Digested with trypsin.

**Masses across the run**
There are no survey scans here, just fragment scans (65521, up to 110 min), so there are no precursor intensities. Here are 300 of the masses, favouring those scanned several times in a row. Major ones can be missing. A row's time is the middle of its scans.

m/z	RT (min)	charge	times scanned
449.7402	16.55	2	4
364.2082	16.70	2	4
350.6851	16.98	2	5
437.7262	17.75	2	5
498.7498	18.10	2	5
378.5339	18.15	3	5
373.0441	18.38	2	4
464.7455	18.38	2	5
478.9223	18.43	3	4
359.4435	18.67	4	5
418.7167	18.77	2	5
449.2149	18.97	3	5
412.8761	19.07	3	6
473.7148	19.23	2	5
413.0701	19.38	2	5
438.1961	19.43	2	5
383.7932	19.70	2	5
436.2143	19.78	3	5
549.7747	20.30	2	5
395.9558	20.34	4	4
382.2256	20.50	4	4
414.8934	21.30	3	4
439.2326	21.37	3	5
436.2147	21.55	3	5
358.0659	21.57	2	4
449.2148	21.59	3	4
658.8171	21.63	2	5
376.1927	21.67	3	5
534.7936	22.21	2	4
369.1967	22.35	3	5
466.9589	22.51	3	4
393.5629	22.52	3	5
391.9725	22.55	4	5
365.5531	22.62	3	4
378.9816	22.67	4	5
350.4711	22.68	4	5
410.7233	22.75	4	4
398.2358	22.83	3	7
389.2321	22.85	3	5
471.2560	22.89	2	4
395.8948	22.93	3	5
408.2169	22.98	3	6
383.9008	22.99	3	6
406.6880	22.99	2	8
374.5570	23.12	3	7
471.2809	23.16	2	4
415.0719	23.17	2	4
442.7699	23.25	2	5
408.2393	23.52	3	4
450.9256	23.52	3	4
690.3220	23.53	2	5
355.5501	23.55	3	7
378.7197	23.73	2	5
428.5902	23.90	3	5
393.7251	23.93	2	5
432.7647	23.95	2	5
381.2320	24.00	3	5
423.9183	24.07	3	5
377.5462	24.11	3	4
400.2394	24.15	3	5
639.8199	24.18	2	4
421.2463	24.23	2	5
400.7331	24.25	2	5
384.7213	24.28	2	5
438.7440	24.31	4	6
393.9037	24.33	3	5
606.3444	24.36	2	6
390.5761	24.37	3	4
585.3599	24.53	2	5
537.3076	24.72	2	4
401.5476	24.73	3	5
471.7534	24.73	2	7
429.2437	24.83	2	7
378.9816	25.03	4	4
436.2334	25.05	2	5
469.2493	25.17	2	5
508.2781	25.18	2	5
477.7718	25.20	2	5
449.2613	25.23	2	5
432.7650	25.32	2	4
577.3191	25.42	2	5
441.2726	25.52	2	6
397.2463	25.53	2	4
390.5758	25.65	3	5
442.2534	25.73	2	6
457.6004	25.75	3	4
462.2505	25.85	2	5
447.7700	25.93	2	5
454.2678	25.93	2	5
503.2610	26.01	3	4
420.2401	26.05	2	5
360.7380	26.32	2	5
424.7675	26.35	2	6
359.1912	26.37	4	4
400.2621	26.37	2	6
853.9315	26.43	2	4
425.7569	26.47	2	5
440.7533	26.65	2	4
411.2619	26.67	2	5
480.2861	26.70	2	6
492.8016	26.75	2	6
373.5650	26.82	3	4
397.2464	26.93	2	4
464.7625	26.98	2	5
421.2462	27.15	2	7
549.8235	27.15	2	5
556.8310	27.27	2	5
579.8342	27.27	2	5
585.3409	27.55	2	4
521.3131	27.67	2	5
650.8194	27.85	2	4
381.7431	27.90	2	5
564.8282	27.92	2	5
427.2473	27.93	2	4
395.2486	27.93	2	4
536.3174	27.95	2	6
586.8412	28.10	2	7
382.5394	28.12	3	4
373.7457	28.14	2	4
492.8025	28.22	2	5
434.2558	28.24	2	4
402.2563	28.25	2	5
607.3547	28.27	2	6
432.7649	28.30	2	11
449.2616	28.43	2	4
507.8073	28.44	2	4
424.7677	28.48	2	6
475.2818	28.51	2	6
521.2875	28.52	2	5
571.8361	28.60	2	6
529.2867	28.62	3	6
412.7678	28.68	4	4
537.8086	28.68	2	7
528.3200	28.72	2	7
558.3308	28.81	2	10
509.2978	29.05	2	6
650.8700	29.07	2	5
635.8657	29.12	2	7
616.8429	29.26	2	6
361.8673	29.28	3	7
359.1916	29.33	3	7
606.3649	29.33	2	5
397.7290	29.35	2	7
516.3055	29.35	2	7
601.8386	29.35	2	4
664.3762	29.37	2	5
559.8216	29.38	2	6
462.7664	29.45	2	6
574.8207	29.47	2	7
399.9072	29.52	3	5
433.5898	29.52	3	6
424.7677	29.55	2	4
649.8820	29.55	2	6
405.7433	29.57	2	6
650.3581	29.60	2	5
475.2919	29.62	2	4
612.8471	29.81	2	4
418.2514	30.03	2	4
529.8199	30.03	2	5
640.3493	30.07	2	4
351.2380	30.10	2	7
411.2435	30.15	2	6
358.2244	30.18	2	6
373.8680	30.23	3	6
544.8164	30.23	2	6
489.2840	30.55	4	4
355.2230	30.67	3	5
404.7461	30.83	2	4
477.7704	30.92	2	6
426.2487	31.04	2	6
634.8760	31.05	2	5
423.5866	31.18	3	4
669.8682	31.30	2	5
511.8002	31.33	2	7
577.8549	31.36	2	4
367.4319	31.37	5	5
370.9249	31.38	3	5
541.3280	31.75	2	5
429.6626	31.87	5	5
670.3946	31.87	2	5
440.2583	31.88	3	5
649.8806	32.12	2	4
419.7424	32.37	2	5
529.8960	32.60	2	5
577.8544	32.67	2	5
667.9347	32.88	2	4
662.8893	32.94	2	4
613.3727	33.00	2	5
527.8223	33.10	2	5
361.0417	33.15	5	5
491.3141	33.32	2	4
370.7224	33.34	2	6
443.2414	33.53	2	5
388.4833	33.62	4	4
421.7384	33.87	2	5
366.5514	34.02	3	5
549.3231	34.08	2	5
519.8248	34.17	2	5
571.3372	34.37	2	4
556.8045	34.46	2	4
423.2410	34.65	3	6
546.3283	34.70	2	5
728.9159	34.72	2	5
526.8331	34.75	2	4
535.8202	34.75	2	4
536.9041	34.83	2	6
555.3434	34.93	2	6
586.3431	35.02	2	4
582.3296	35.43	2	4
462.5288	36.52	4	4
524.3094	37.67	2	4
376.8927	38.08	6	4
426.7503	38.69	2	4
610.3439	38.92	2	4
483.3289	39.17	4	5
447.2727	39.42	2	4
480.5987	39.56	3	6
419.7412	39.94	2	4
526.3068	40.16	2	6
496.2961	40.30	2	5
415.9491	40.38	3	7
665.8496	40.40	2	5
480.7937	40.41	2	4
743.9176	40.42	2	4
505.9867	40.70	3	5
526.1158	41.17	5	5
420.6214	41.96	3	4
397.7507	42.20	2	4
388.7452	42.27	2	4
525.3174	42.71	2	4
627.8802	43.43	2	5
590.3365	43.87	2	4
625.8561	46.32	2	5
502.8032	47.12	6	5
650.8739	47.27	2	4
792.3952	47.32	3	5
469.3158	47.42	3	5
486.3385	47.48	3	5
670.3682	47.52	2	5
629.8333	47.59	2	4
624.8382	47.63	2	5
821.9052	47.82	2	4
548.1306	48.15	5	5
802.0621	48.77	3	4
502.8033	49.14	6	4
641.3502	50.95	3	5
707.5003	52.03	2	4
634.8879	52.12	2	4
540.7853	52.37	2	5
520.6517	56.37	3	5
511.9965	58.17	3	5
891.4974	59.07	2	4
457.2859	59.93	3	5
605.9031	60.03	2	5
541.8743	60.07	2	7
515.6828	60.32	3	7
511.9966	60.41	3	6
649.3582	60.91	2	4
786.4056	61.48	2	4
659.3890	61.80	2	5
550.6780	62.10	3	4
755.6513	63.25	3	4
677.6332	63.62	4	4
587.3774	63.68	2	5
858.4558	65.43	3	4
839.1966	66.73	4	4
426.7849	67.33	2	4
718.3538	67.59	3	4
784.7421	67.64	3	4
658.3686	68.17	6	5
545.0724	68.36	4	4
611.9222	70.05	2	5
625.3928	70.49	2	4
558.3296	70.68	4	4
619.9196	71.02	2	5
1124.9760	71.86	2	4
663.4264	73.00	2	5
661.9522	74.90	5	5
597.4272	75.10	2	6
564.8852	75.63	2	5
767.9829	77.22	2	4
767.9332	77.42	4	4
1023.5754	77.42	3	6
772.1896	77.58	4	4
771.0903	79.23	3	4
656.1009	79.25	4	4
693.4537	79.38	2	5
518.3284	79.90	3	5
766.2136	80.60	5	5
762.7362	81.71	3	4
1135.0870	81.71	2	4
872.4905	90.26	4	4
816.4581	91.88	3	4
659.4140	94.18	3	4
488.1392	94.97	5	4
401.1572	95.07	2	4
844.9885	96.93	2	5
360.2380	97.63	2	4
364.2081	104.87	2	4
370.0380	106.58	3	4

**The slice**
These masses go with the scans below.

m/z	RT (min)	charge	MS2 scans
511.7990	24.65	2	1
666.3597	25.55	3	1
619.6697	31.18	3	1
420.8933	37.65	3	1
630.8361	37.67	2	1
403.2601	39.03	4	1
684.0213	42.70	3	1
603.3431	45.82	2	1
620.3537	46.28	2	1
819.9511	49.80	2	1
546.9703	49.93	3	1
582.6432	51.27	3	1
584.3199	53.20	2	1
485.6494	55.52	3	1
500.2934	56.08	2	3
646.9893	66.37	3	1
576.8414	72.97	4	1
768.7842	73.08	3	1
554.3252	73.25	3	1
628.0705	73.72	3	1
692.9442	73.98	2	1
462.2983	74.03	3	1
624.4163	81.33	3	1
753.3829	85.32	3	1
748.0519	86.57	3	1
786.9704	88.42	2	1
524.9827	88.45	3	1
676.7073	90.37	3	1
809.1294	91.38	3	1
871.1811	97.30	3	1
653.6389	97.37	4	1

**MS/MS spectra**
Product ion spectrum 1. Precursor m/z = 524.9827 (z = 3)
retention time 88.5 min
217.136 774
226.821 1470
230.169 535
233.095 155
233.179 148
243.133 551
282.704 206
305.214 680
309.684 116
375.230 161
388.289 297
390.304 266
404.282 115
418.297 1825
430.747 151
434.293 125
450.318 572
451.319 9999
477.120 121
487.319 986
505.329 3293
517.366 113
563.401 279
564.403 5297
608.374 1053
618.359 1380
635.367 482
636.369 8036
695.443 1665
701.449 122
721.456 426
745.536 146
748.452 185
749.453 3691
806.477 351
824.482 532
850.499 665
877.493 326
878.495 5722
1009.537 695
Leading candidate: (+304.21)-ISMLEMLK(+304.21)
P(correct): 65%
Other candidates: (+304.21)-ISMLEMIK(+304.21) 35%
Explained peaks (first sequence):
  243.133 int LE
  282.704 y2²⁺
  305.214 intact tag
  390.304 a1
  418.297 b1
  434.293 y1-NH3
  451.319 y1
  487.319 b2-H2O
  505.329 b2
  564.403 y2
  608.374 a3
  618.359 b3-H2O
  636.369 b3
  695.443 y3
  721.456 a4
  749.453 b4
  806.477 y4-H2O
  824.482 y4
  850.499 a5
  878.495 b5
  1009.537 b6

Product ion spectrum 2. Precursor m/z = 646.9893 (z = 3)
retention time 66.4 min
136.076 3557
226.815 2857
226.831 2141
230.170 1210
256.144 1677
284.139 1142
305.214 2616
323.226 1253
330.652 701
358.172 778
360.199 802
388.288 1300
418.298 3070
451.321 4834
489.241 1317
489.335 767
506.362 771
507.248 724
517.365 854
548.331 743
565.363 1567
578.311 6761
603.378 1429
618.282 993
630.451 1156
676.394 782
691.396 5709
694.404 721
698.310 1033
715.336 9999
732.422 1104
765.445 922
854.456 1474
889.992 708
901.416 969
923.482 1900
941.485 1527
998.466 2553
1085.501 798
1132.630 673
Leading candidate: (+304.21)-TGDLYSPWPEEANR
P(correct): 99%
Explained peaks:
  136.076 imm(Y)
  256.144 int PW-CO
  284.139 int PW
  305.214 intact tag
  358.172 y6²⁺
  360.199 y3
  489.241 y4
  578.311 b3
  618.282 y5
  691.396 b4
  698.310 y6-NH3
  715.336 y6
  854.456 b5
  901.416 y7
  923.482 b6-H2O
  941.485 b6
  998.466 y8
  1085.501 y9

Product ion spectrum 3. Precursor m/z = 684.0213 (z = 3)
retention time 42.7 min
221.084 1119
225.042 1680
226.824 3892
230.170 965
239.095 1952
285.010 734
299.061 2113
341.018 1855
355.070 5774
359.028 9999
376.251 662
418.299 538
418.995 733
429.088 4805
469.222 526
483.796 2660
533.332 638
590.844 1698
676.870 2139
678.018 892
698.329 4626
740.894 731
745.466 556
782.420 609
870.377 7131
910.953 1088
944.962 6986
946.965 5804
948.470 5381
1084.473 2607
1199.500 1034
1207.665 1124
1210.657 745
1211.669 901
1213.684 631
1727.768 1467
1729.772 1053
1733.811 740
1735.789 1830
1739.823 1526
Leading candidate: (+304.21)-NK(+304.21)DVDGDQTYMR
P(correct): 99%
Explained peaks:
  469.222 y3
  483.796 b3²⁺
  533.332 b4²⁺
  590.844 b5²⁺
  676.870 b7²⁺
  678.018 p-H2O³⁺
  698.329 y5
  740.894 b8²⁺
  782.420 b9-H2O²⁺
  870.377 y7
  1084.473 y9
  1199.500 y10

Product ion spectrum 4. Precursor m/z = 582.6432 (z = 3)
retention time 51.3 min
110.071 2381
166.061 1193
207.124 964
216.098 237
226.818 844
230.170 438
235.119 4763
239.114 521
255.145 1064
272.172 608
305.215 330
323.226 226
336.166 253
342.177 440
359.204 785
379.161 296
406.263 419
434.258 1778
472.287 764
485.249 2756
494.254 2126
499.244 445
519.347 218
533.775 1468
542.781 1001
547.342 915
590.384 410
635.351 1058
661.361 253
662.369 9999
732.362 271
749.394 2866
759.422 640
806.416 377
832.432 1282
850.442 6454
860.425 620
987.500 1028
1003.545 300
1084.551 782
Leading candidate: (+304.21)-EIDPHTNYLSPR
P(correct): 99%
Explained peaks:
  110.071 imm(H)
  207.124 int PH-CO
  216.098 int TN
  235.119 int PH
  239.114 int HT
  255.145 y2-NH3
  272.172 y2
  305.215 intact tag
  336.166 int PHT
  342.177 y3-NH3
  359.204 y3
  379.161 int TNY
  406.263 a1
  434.258 b1
  472.287 y4
  485.249 y8-H2O²⁺
  494.254 y8²⁺
  519.347 a2
  533.775 y9-H2O²⁺
  542.781 y9²⁺
  547.342 b2
  635.351 y5
  662.369 b3
  732.362 y6-NH3
  749.394 y6
  759.422 b4
  832.432 y7-H2O
  850.442 y7
  987.500 y8
  1084.551 y9

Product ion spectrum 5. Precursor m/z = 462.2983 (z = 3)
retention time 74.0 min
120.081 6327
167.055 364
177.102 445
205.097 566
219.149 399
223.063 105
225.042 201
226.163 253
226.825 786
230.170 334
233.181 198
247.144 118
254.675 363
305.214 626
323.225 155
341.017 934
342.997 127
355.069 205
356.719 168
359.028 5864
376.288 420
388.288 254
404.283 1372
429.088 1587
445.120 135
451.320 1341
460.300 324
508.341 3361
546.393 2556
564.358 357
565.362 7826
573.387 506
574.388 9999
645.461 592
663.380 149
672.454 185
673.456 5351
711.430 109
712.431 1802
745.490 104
Leading candidate: (+304.21)-VGIVFGGK(+304.21)
P(correct): 99%
Explained peaks:
  120.081 imm(F)
  177.102 int FG-CO
  205.097 int FG
  219.149 int VF-CO
  226.163 y1²⁺
  247.144 int VF
  254.675 y2²⁺
  305.214 intact tag
  356.719 y4²⁺
  376.288 a1
  404.283 b1
  451.320 y1
  508.341 y2
  546.393 a3
  565.362 y3
  574.388 b3
  645.461 a4
  673.456 b4
  712.431 y4

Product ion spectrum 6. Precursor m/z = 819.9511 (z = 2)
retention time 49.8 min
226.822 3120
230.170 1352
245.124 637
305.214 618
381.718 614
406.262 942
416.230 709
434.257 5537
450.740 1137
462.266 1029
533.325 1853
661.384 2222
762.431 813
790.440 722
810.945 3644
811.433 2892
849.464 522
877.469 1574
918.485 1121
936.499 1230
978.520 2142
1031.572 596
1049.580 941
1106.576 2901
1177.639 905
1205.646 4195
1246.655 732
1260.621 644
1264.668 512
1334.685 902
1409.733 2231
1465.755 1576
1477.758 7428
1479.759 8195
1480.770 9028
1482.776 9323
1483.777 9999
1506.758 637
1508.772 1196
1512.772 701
Leading candidate: (+304.21)-EVQTSSLQSISR
P(correct): 99%
Explained peaks:
  245.124 y2-NH3
  305.214 intact tag
  406.262 a1
  434.257 b1
  462.266 y4
  533.325 b2
  661.384 b3
  762.431 b4
  790.440 y7
  810.945 p-H2O²⁺
  811.433 p-NH3²⁺
  849.464 b5
  877.469 y8
  918.485 b6-H2O
  936.499 b6
  978.520 y9
  1031.572 b7-H2O
  1049.580 b7
  1106.576 y10
  1177.639 b8
  1205.646 y11
  1246.655 b9-H2O
  1264.668 b9

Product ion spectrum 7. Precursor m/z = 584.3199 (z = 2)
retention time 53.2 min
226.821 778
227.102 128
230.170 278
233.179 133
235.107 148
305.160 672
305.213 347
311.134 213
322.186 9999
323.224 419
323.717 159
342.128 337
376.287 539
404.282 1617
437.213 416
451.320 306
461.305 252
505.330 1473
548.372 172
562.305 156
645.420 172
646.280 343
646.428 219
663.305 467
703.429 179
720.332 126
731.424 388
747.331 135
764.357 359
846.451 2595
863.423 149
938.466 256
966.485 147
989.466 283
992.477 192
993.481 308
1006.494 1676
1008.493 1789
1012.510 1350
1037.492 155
Leading candidate: (+304.21)-VTPEDFR
P(correct): 80%
Explained peaks:
  227.102 int PE
  305.160 y2-NH3
  305.213 intact tag
  322.186 y2
  342.128 int PED
  376.287 a1
  404.282 b1
  437.213 y3
  505.330 b2
  646.280 y5-NH3
  663.305 y5
  703.429 a4
  731.424 b4
  747.331 y6-NH3
  764.357 y6
  846.451 b5

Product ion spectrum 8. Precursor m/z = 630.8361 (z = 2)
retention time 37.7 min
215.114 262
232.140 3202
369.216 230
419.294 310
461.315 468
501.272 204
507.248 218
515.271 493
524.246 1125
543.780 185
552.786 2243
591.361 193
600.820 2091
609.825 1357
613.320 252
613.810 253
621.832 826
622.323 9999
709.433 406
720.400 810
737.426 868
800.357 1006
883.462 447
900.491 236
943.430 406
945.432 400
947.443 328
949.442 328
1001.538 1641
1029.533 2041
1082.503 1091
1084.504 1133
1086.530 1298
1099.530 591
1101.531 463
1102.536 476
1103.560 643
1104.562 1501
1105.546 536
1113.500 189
Leading candidate: (+304.21)-RFEYEGR
P(correct): 95%
Explained peaks:
  215.114 y2-NH3
  232.140 y2
  461.315 b1
  515.271 b5²⁺
  524.246 y4
  543.780 b6²⁺
  591.361 b2-NH3
  621.832 p-H2O²⁺
  622.323 p-NH3²⁺
  709.433 a3
  720.400 b3-NH3
  737.426 b3
  800.357 y6
  883.462 b4-NH3
  900.491 b4
  1001.538 a5
  1029.533 b5

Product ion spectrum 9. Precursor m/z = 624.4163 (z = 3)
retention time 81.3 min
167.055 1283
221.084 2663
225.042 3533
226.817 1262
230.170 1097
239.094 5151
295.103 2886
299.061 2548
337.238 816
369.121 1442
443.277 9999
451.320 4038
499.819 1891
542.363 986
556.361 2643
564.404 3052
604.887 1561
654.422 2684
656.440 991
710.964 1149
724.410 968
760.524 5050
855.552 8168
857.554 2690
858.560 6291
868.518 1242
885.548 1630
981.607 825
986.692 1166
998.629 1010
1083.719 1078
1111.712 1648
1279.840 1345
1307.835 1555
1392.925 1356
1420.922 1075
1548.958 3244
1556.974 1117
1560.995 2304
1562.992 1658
Leading candidate: (+304.21)-VIRPDILPVIK(+304.21)
P(correct): 99%
Explained peaks:
  337.238 b3²⁺
  443.277 b5²⁺
  451.320 y1
  499.819 b6²⁺
  542.363 y7-H2O²⁺
  556.361 b7²⁺
  564.404 y2
  604.887 b8²⁺
  654.422 b9²⁺
  656.440 b3-NH3
  710.964 b10²⁺
  760.524 y4
  857.554 a5
  868.518 b5-NH3
  885.548 b5
  981.607 b6-NH3
  986.692 y6
  998.629 b6
  1083.719 a7
  1111.712 b7
  1279.840 a9
  1307.835 b9
  1392.925 a10
  1420.922 b10

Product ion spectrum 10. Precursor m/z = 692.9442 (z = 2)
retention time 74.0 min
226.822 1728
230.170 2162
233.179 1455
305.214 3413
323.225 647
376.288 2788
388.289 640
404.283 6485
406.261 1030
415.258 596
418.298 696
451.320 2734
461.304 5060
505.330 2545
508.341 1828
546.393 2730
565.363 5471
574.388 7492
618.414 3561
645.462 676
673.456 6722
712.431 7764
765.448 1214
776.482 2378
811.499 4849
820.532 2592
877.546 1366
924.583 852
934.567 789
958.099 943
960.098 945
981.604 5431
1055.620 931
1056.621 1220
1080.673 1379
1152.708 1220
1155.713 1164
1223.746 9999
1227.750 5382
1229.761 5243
The same neutral mass as scan 5, in a different charge state and at about the same time. The peaks in common include scan 5's b1, b3, b4, y1, y2, y3 and y4.
Leading candidate: (+304.21)-VGIVFGGK(+304.21)
P(correct): 99%
Explained peaks:
  305.214 intact tag
  376.288 a1
  404.283 b1
  451.320 y1
  461.304 b2
  508.341 y2
  546.393 a3
  565.363 y3
  574.388 b3
  645.462 a4
  673.456 b4
  712.431 y4
  811.499 y5
  820.532 b5
  877.546 b6
  924.583 y6
  934.567 b7
  981.604 y7

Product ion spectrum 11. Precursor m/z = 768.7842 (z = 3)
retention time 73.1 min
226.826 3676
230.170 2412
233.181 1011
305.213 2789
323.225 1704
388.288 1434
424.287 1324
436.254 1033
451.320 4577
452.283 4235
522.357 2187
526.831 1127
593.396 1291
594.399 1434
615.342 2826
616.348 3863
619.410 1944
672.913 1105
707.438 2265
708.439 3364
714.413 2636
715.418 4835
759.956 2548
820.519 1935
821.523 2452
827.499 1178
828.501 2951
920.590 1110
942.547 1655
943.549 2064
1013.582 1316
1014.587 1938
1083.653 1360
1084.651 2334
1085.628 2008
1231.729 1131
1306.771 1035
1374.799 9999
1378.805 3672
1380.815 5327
Leading candidate: (+304.21)-MLVMANMTGK(+304.21)PAK(+304.21)
P(correct): 90%
Explained peaks:
  305.213 intact tag
  436.254 b1
  451.320 y1
  522.357 y2
  619.410 y3
Likely also present: (+304.21)-FYVINAAK(+304.21)/2 at m/z 767.47, with y3 593.396, b2 615.342, y4 707.438, b3 714.413, y5 820.519, b4 827.499

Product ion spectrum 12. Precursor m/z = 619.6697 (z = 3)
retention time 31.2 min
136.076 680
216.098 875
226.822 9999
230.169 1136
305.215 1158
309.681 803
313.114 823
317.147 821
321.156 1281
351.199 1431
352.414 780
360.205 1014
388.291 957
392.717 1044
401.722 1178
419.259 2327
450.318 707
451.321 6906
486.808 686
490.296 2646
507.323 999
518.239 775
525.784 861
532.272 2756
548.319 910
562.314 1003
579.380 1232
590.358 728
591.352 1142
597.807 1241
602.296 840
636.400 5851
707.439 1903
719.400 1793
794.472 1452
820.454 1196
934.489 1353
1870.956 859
Leading candidate: (+304.21)-NAQTTNESAGQK(+304.21)
P(correct): 99%
Explained peaks:
  216.098 int TN
  305.215 intact tag
  317.147 int TTN
  419.259 b1
  451.321 y1
  490.296 b2
  579.380 y2
  590.358 a3
  636.400 y3
  707.439 y4
  719.400 b4
  794.472 y5
  820.454 b5
  934.489 b6

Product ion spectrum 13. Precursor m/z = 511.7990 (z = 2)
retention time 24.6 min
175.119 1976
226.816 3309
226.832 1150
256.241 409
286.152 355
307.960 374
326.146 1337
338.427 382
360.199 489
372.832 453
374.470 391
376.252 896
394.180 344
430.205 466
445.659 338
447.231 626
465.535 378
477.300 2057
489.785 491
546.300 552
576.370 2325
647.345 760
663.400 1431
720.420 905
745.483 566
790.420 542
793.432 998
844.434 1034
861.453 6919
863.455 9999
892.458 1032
Leading candidate: (+304.21)-ATVSGQR
P(correct): 99%
Explained peaks:
  175.119 y1
  286.152 y2-NH3
  360.199 y3
  376.252 b1
  430.205 y4-NH3
  447.231 y4
  477.300 b2
  546.300 y5
  576.370 b3
  647.345 y6
  663.400 b4
  720.420 b5

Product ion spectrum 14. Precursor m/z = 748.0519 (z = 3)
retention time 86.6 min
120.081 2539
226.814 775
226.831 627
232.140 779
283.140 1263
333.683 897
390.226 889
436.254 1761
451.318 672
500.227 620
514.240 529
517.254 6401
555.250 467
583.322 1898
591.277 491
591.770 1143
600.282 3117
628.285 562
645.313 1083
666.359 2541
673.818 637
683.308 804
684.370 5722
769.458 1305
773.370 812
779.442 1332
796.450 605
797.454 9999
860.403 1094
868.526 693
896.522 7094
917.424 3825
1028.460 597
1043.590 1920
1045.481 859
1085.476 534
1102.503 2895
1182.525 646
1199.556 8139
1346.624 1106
Leading candidate: (+304.21)-MFTLVFPGQGSQQPGMGR
P(correct): 99%
Explained peaks:
  120.081 imm(F)
  232.140 y2
  283.140 int PGQ
  436.254 b1
  500.227 y5-NH3
  514.240 y10-H2O²⁺
  517.254 y5
  555.250 int PGQGSQ
  583.322 b2
  591.277 y12-H2O²⁺
  591.770 y12-NH3²⁺
  600.282 y12²⁺
  628.285 y6-NH3
  645.313 y6
  666.359 b3-H2O
  673.818 y13²⁺
  684.370 b3
  769.458 a4
  773.370 y7
  779.442 b4-H2O
  797.454 b4
  860.403 y8
  868.526 a5
  896.522 b5
  917.424 y9
  1028.460 y10-NH3
  1043.590 b6
  1045.481 y10
  1085.476 y11-NH3
  1102.503 y11
  1182.525 y12-NH3
  1199.556 y12
  1346.624 y13

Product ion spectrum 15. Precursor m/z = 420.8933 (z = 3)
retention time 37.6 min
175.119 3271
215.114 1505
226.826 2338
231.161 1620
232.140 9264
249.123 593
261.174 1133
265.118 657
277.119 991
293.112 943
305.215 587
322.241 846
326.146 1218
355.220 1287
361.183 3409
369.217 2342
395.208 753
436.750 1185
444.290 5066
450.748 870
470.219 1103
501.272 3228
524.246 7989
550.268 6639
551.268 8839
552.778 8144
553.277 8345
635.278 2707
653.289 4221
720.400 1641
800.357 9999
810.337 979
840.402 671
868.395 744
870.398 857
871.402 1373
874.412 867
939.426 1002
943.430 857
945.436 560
Same neutral mass as scan 8, at another charge and at about the same time. The peaks in common include that scan's y2, y4 and y6.
Leading candidate: (+304.21)-RFEYEGR
P(correct): 99%
Explained peaks:
  175.119 y1
  215.114 y2-NH3
  231.161 b1²⁺
  232.140 y2
  249.123 int FE-CO
  265.118 int EY-CO
  277.119 int FE
  293.112 int EY
  305.215 intact tag
  361.183 y3
  369.217 b3²⁺
  450.748 b4²⁺
  524.246 y4
  635.278 y5-H2O
  653.289 y5
  720.400 b3-NH3
  800.357 y6

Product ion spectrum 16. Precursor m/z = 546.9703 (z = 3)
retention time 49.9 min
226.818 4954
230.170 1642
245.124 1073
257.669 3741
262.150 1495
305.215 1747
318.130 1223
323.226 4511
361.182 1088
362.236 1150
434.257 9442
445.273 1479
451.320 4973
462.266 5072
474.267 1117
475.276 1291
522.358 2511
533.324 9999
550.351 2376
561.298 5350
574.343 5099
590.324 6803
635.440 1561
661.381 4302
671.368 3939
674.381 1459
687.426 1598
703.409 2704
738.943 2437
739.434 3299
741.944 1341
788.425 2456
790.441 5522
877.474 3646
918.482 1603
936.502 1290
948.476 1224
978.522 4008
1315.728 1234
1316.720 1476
The same neutral mass as scan 6, at another charge and at about the same time. Shared peaks include scan 6's b1, b2, b3, b6, y4, y7, y8 and y9.
Leading candidate: (+304.21)-EVQTSSLQSISR
P(correct): 99%
Explained peaks:
  245.124 y2-NH3
  262.150 y2
  305.215 intact tag
  434.257 b1
  462.266 y4
  533.324 b2
  590.324 y5
  661.381 b3
  703.409 y6
  790.441 y7
  877.474 y8
  918.482 b6-H2O
  936.502 b6
  978.522 y9

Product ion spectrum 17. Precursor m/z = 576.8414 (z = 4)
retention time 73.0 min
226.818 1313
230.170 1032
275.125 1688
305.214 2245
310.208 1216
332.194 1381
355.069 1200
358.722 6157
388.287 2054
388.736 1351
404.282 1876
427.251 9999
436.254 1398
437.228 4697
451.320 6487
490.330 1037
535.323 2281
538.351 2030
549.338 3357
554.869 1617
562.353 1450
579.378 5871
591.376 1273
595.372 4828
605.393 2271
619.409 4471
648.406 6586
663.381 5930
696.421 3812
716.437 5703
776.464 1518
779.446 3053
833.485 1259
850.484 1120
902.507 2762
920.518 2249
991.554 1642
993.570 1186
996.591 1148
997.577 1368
The same neutral mass as scan 11, in a different charge state and at about the same time. Recurring here: that scan's b1, y1 and y3.
Leading candidate: (+304.21)-MLVMANMTGK(+304.21)PAK(+304.21)
P(correct): 99%
Explained peaks:
  305.214 intact tag
  310.208 y3²⁺
  436.254 b1
  451.320 y1
  549.338 b2
  554.869 y5²⁺
  591.376 int TGK(+304.21)
  605.393 y6²⁺
  619.409 y3
  648.406 b3
  779.446 b4
  850.484 b5
Likely also present: (+304.21)-VMQLGSLTGSK(+304.21)/3 at m/z 577.01, with b2 535.323, y2 538.351, y3 595.372, b3 663.381, y4 696.421, b4 776.464, b5 833.485, b6 920.518

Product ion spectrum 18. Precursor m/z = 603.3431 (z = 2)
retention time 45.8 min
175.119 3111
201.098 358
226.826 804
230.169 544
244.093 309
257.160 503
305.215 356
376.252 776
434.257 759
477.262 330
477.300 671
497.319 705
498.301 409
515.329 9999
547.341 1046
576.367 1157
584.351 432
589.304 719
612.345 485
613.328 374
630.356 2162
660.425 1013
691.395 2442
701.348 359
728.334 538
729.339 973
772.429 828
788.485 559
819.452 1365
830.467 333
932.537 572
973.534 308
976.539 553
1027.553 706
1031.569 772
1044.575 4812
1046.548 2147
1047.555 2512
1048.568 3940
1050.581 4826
Leading candidate: (+304.21)-ELLQQDR
P(correct): 90%
Explained peaks:
  175.119 y1
  305.215 intact tag
  434.257 b1
  547.341 b2
  660.425 b3
  772.429 y6
  788.485 b4
  1031.569 b6

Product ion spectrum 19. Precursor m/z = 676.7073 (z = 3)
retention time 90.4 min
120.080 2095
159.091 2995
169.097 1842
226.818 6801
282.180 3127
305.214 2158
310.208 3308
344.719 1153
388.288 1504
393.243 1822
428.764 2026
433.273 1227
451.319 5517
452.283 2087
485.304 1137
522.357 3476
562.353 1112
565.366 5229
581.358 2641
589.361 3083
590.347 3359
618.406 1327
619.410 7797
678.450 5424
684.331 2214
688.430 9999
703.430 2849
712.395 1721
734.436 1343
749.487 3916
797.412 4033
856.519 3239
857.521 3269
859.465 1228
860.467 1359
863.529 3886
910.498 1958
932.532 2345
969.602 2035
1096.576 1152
Leading candidate: (+304.21)-DGILTQWLLTSYSAR
P(correct): 90%
Explained peaks:
  159.091 imm(W)
  305.214 intact tag
  562.353 a3
  590.347 b3
  684.331 y6
  703.430 b4
  797.412 y7
  910.498 y8
  932.532 b6
  1096.576 y9
Likely also present: (+304.21)-QVGVPALVVFM(+15.99)NK(+304.21)/3 at m/z 676.07, with y1 451.319, y2 565.366, b3 589.361, b4 688.430, y3 712.395, b6 856.519, y4 859.465, b7 969.602

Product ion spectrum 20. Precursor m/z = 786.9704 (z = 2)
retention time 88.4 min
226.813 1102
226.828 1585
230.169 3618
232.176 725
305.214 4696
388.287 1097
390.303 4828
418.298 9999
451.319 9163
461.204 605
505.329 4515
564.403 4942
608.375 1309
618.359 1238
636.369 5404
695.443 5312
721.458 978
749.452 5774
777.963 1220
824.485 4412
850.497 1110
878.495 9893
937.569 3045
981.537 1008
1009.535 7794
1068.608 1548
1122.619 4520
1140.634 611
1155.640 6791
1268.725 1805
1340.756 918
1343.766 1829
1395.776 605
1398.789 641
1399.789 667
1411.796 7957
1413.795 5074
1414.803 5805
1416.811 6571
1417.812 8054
Leading candidate: (+304.21)-ISMLEMLK(+304.21)
P(correct): 65%
Other candidates: (+304.21)-ISMLEMIK(+304.21) 35%
Explained peaks (first sequence):
  305.214 intact tag
  390.303 a1
  418.298 b1
  451.319 y1
  461.204 int SMLE
  505.329 b2
  564.403 y2
  608.375 a3
  618.359 b3-H2O
  636.369 b3
  695.443 y3
  721.458 a4
  749.452 b4
  777.963 p-H2O²⁺
  824.485 y4
  850.497 a5
  878.495 b5
  937.569 y5
  981.537 a6
  1009.535 b6
  1068.608 y6
  1122.619 b7
  1155.640 y7

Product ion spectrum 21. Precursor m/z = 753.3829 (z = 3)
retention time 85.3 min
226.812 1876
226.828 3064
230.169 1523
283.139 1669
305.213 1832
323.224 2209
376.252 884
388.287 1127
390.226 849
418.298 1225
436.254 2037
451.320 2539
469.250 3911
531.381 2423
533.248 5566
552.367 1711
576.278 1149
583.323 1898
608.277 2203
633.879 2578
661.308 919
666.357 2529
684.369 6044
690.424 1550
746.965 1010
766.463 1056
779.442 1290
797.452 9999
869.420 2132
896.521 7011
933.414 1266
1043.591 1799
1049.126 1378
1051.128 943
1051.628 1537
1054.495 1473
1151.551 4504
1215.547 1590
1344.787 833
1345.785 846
Against scan 14, the neutral mass is about 15.99 Da heavier. The peaks in common include scan 14's b1, b2, b3, b4, b5 and b6. Shifted by that mass, divided by the ion's charge: that scan's y5 to 533.248, y6 to 661.308, y9 to 933.414, y12 to 1215.547, y12²⁺ to 608.277.
Leading candidate: (+304.21)-MFTLVFPGQGSQQPGM(+15.99)GR
P(correct): 99%
Explained peaks:
  283.139 int PGQ
  305.213 intact tag
  436.254 b1
  469.250 y5-CH4SO
  533.248 y5
  576.278 y12-CH4SO²⁺
  583.323 b2
  608.277 y12²⁺
  661.308 y6
  666.357 b3-H2O
  684.369 b3
  779.442 b4-H2O
  797.452 b4
  869.420 y9-CH4SO
  896.521 b5
  933.414 y9
  1043.591 b6
  1054.495 y11-CH4SO
  1151.551 y12-CH4SO
  1215.547 y12

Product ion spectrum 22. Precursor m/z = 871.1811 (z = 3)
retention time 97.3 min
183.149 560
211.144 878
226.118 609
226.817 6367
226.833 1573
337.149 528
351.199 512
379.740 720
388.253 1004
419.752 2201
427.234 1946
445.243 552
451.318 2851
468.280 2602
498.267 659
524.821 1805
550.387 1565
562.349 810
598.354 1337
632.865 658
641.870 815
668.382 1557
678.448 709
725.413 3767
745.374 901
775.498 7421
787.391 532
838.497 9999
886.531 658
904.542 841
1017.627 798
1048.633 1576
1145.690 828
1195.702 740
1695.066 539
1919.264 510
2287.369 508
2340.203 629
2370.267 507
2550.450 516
Leading candidate: (+304.21)-SGLYLPLFSAIGALEPQVK(+304.21)
P(correct): 99%
Explained peaks:
  183.149 int LP-CO
  211.144 int LP
  226.118 int PQ
  379.740 y4-NH3²⁺
  388.253 y4²⁺
  445.243 int PLFS
  451.318 y1
  550.387 y2
  562.349 b3
  678.448 y3
  725.413 b4
  775.498 y4
  838.497 b5
  886.531 y5-H2O
  904.542 y5
  1017.627 y6
  1048.633 b7
  1145.690 y8
  1195.702 b8

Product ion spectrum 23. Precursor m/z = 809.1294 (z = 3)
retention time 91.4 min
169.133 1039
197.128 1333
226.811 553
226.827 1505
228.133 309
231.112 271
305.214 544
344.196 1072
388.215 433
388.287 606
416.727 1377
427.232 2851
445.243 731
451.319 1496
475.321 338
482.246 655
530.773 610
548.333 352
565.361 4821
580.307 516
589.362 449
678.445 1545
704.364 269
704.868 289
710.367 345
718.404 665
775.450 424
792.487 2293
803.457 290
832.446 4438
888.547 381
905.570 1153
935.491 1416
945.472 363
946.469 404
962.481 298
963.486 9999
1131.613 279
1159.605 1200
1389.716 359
Leading candidate: (+304.21)-GLNEGGMPVFTLLNINK(+304.21)
P(correct): 99%
Explained peaks:
  169.133 int PV-CO
  197.128 int PV
  228.133 int LN
  305.214 intact tag
  344.196 int PVF
  445.243 int PVFT
  451.319 y1
  475.321 b2
  548.333 y2-NH3
  565.361 y2
  589.362 b3
  678.445 y3
  718.404 b4
  792.487 y4
  803.457 p-NH3³⁺
  832.446 b6
  888.547 y5-NH3
  905.570 y5
  935.491 a7
  945.472 b7-H2O
  946.469 b7-H2O isotope
  963.486 b7
  1131.613 a9
  1159.605 b9
  1389.716 b11-H2O

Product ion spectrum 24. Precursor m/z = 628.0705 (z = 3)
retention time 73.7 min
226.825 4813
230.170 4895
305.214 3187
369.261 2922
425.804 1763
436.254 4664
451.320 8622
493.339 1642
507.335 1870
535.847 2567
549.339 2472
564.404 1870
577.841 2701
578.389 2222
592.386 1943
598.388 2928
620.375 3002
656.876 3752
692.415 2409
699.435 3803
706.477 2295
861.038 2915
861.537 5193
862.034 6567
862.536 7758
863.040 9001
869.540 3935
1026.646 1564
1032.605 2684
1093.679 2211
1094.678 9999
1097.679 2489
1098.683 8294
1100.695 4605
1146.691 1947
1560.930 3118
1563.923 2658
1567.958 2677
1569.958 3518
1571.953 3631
Leading candidate: (+304.21)-K(+304.21)LYGLTFK(+304.21)
P(correct): 99%
Explained peaks:
  305.214 intact tag
  369.261 b1²⁺
  425.804 b2²⁺
  451.320 y1
  507.335 b3²⁺
  535.847 b4²⁺
  592.386 b5²⁺
  598.388 y2
  699.435 y3
  869.540 y5
  1032.605 y6

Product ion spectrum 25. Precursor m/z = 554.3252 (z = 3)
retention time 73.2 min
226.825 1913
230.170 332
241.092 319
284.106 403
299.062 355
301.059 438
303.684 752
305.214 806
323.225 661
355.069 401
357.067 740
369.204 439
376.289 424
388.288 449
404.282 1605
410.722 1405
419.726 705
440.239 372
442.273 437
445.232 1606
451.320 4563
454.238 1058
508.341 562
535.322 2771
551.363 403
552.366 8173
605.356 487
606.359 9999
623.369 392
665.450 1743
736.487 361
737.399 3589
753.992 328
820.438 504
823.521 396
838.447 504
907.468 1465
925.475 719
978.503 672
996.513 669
Leading candidate: (+304.21)-VMAMTSAITK(+304.21)
P(correct): 99%
Explained peaks:
  305.214 intact tag
  376.289 a1
  404.282 b1
  451.320 y1
  535.322 b2
  552.366 y2
  606.359 b3
  665.450 y3
  736.487 y4
  737.399 b4
  820.438 b5-H2O
  823.521 y5
  838.447 b5
  907.468 b6-H2O
  925.475 b6
  978.503 b7-H2O
  996.513 b7

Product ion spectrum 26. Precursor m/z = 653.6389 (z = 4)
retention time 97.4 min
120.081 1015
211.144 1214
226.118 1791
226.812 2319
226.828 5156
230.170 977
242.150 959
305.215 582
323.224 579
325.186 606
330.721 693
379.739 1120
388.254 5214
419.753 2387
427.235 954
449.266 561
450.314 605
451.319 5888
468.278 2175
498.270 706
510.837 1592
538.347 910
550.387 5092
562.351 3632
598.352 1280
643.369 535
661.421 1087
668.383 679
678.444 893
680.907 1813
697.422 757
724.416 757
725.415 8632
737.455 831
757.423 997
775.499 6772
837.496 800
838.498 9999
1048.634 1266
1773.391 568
The same neutral mass as scan 22, at another charge and at about the same time. Recurring here: scan 22's b4, b5, b7, y1, y2, y3, y4 and y4²⁺.
Leading candidate: (+304.21)-SGLYLPLFSAIGALEPQVK(+304.21)
P(correct): 99%
Explained peaks:
  120.081 imm(F)
  211.144 int LP
  226.118 int PQ
  242.150 int AIG
  305.215 intact tag
  325.186 int PQV
  379.739 y4-NH3²⁺
  388.254 y4²⁺
  449.266 b2
  451.319 y1
  550.387 y2
  562.351 b3
  661.421 y3-NH3
  678.444 y3
  697.422 a4
  725.415 b4
  775.499 y4
  838.498 b5
  1048.634 b7

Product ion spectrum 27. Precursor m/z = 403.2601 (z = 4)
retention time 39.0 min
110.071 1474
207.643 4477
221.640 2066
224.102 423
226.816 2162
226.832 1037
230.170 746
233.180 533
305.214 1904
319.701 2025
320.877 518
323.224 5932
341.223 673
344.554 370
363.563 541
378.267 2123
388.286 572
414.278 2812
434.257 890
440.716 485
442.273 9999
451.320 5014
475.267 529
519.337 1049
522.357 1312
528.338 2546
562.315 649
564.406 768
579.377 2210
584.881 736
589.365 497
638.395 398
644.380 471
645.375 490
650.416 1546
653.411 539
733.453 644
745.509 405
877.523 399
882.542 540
Leading candidate: not identified

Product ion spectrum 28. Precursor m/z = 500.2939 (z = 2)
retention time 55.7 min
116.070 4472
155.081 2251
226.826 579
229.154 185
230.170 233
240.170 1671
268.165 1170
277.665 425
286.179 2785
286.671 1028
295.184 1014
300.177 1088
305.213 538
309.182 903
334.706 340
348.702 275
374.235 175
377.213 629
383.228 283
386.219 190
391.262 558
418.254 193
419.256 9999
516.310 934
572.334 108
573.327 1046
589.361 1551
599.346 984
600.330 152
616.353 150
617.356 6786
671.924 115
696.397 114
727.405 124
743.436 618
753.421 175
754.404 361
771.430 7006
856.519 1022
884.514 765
Leading candidate: (+304.21)-NPTPGIP
P(correct): 99%
Explained peaks:
  116.070 y1
  155.081 int PG
  229.154 y2
  268.165 y3-H2O
  286.179 y3
  305.213 intact tag
  383.228 y4
  391.262 a1
  419.256 b1
  516.310 b2
  589.361 a3
  599.346 b3-H2O
  600.330 b3-NH3
  617.356 b3
  696.397 b4-H2O
  743.436 a5
  753.421 b5-H2O
  754.404 b5-NH3
  771.430 b5
  856.519 a6
  884.514 b6

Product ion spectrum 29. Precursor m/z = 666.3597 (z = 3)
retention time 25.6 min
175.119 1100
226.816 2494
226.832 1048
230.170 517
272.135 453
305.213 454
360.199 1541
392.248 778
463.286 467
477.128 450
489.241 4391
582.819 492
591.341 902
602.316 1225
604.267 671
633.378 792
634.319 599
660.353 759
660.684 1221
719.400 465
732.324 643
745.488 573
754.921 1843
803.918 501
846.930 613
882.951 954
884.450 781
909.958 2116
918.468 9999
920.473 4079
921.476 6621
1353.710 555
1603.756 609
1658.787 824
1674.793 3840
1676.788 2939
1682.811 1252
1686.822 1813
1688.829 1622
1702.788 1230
Leading candidate: (+304.21)-SAQQNK(+304.21)QDEANR
P(correct): 99%
Explained peaks:
  175.119 y1
  272.135 y2-NH3
  305.213 intact tag
  360.199 y3
  392.248 b1
  463.286 b2
  489.241 y4
  582.819 y7²⁺
  591.341 b3
  604.267 y5
  633.378 b6²⁺
  660.353 p-H2O³⁺
  660.684 p-NH3³⁺
  719.400 b4
  732.324 y6
  754.921 b8²⁺

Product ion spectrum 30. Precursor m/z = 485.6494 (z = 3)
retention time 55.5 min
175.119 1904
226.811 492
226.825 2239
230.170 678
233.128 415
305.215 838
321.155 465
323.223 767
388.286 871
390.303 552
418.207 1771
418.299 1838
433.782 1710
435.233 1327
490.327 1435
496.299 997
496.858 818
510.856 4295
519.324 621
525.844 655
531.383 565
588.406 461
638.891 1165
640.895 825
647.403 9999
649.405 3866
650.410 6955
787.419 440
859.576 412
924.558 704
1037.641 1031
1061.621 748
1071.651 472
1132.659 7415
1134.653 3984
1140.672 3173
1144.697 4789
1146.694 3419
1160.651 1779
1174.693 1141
Leading candidate: (+304.21)-ILGK(+304.21)PYR
P(correct): 95%
Explained peaks:
  175.119 y1
  305.215 intact tag
  321.155 y2-NH3
  390.303 a1
  418.207 y3-NH3
  418.299 b1
  435.233 y3
  510.856 b4²⁺
  519.324 y6²⁺
  531.383 b2
  588.406 b3
  924.558 y5
  1037.641 y6

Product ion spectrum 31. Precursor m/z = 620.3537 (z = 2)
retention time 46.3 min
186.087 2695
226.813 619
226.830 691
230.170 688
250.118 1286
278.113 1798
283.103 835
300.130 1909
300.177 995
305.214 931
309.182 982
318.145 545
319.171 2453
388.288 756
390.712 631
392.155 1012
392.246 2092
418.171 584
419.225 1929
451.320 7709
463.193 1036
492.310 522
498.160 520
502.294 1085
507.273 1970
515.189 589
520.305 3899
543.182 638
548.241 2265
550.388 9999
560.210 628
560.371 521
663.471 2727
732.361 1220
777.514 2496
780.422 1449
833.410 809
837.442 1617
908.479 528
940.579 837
Leading candidate: NANYNIVK(+304.21)
P(correct): 99%
Explained peaks:
  186.087 b2
  250.118 int NY-CO
  278.113 int NY
  283.103 b3-NH3
  300.130 b3
  305.214 intact tag
  392.155 int NYN
  451.320 y1
  463.193 b4
  550.388 y2
  560.210 b5-NH3
  663.471 y3
  777.514 y4
  940.579 y5

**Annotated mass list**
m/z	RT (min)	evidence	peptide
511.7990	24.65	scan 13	(+304.21)-ATVSGQR
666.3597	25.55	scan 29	(+304.21)-SAQQNK(+304.21)QDEANR
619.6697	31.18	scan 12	(+304.21)-NAQTTNESAGQK(+304.21)
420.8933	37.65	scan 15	(+304.21)-RFEYEGR
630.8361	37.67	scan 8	(+304.21)-RFEYEGR
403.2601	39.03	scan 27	unknown
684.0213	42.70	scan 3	(+304.21)-NK(+304.21)DVDGDQTYMR
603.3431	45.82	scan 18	(+304.21)-ELLQQDR
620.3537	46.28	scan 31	NANYNIVK(+304.21)
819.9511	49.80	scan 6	(+304.21)-EVQTSSLQSISR
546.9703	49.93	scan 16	(+304.21)-EVQTSSLQSISR
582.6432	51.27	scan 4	(+304.21)-EIDPHTNYLSPR
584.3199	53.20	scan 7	(+304.21)-VTPEDFR (uncertain)
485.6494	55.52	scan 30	(+304.21)-ILGK(+304.21)PYR
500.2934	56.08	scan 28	(+304.21)-NPTPGIP
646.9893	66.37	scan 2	(+304.21)-TGDLYSPWPEEANR
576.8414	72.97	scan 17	(+304.21)-MLVMANMTGK(+304.21)PAK(+304.21)
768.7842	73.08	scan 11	(+304.21)-MLVMANMTGK(+304.21)PAK(+304.21)
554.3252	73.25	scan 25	(+304.21)-VMAMTSAITK(+304.21)
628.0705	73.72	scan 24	(+304.21)-K(+304.21)LYGLTFK(+304.21)
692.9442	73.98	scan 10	(+304.21)-VGIVFGGK(+304.21)
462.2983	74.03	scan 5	(+304.21)-VGIVFGGK(+304.21)
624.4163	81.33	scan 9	(+304.21)-VIRPDILPVIK(+304.21)
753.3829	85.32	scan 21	(+304.21)-MFTLVFPGQGSQQPGM(+15.99)GR
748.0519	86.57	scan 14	(+304.21)-MFTLVFPGQGSQQPGMGR
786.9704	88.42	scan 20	(+304.21)-ISMLEMLK(+304.21) (I or L uncertain)
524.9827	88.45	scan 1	(+304.21)-ISMLEMLK(+304.21) (I or L uncertain)
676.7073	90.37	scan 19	(+304.21)-DGILTQWLLTSYSAR
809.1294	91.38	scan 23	(+304.21)-GLNEGGMPVFTLLNINK(+304.21)
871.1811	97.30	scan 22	(+304.21)-SGLYLPLFSAIGALEPQVK(+304.21)
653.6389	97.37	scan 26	(+304.21)-SGLYLPLFSAIGALEPQVK(+304.21)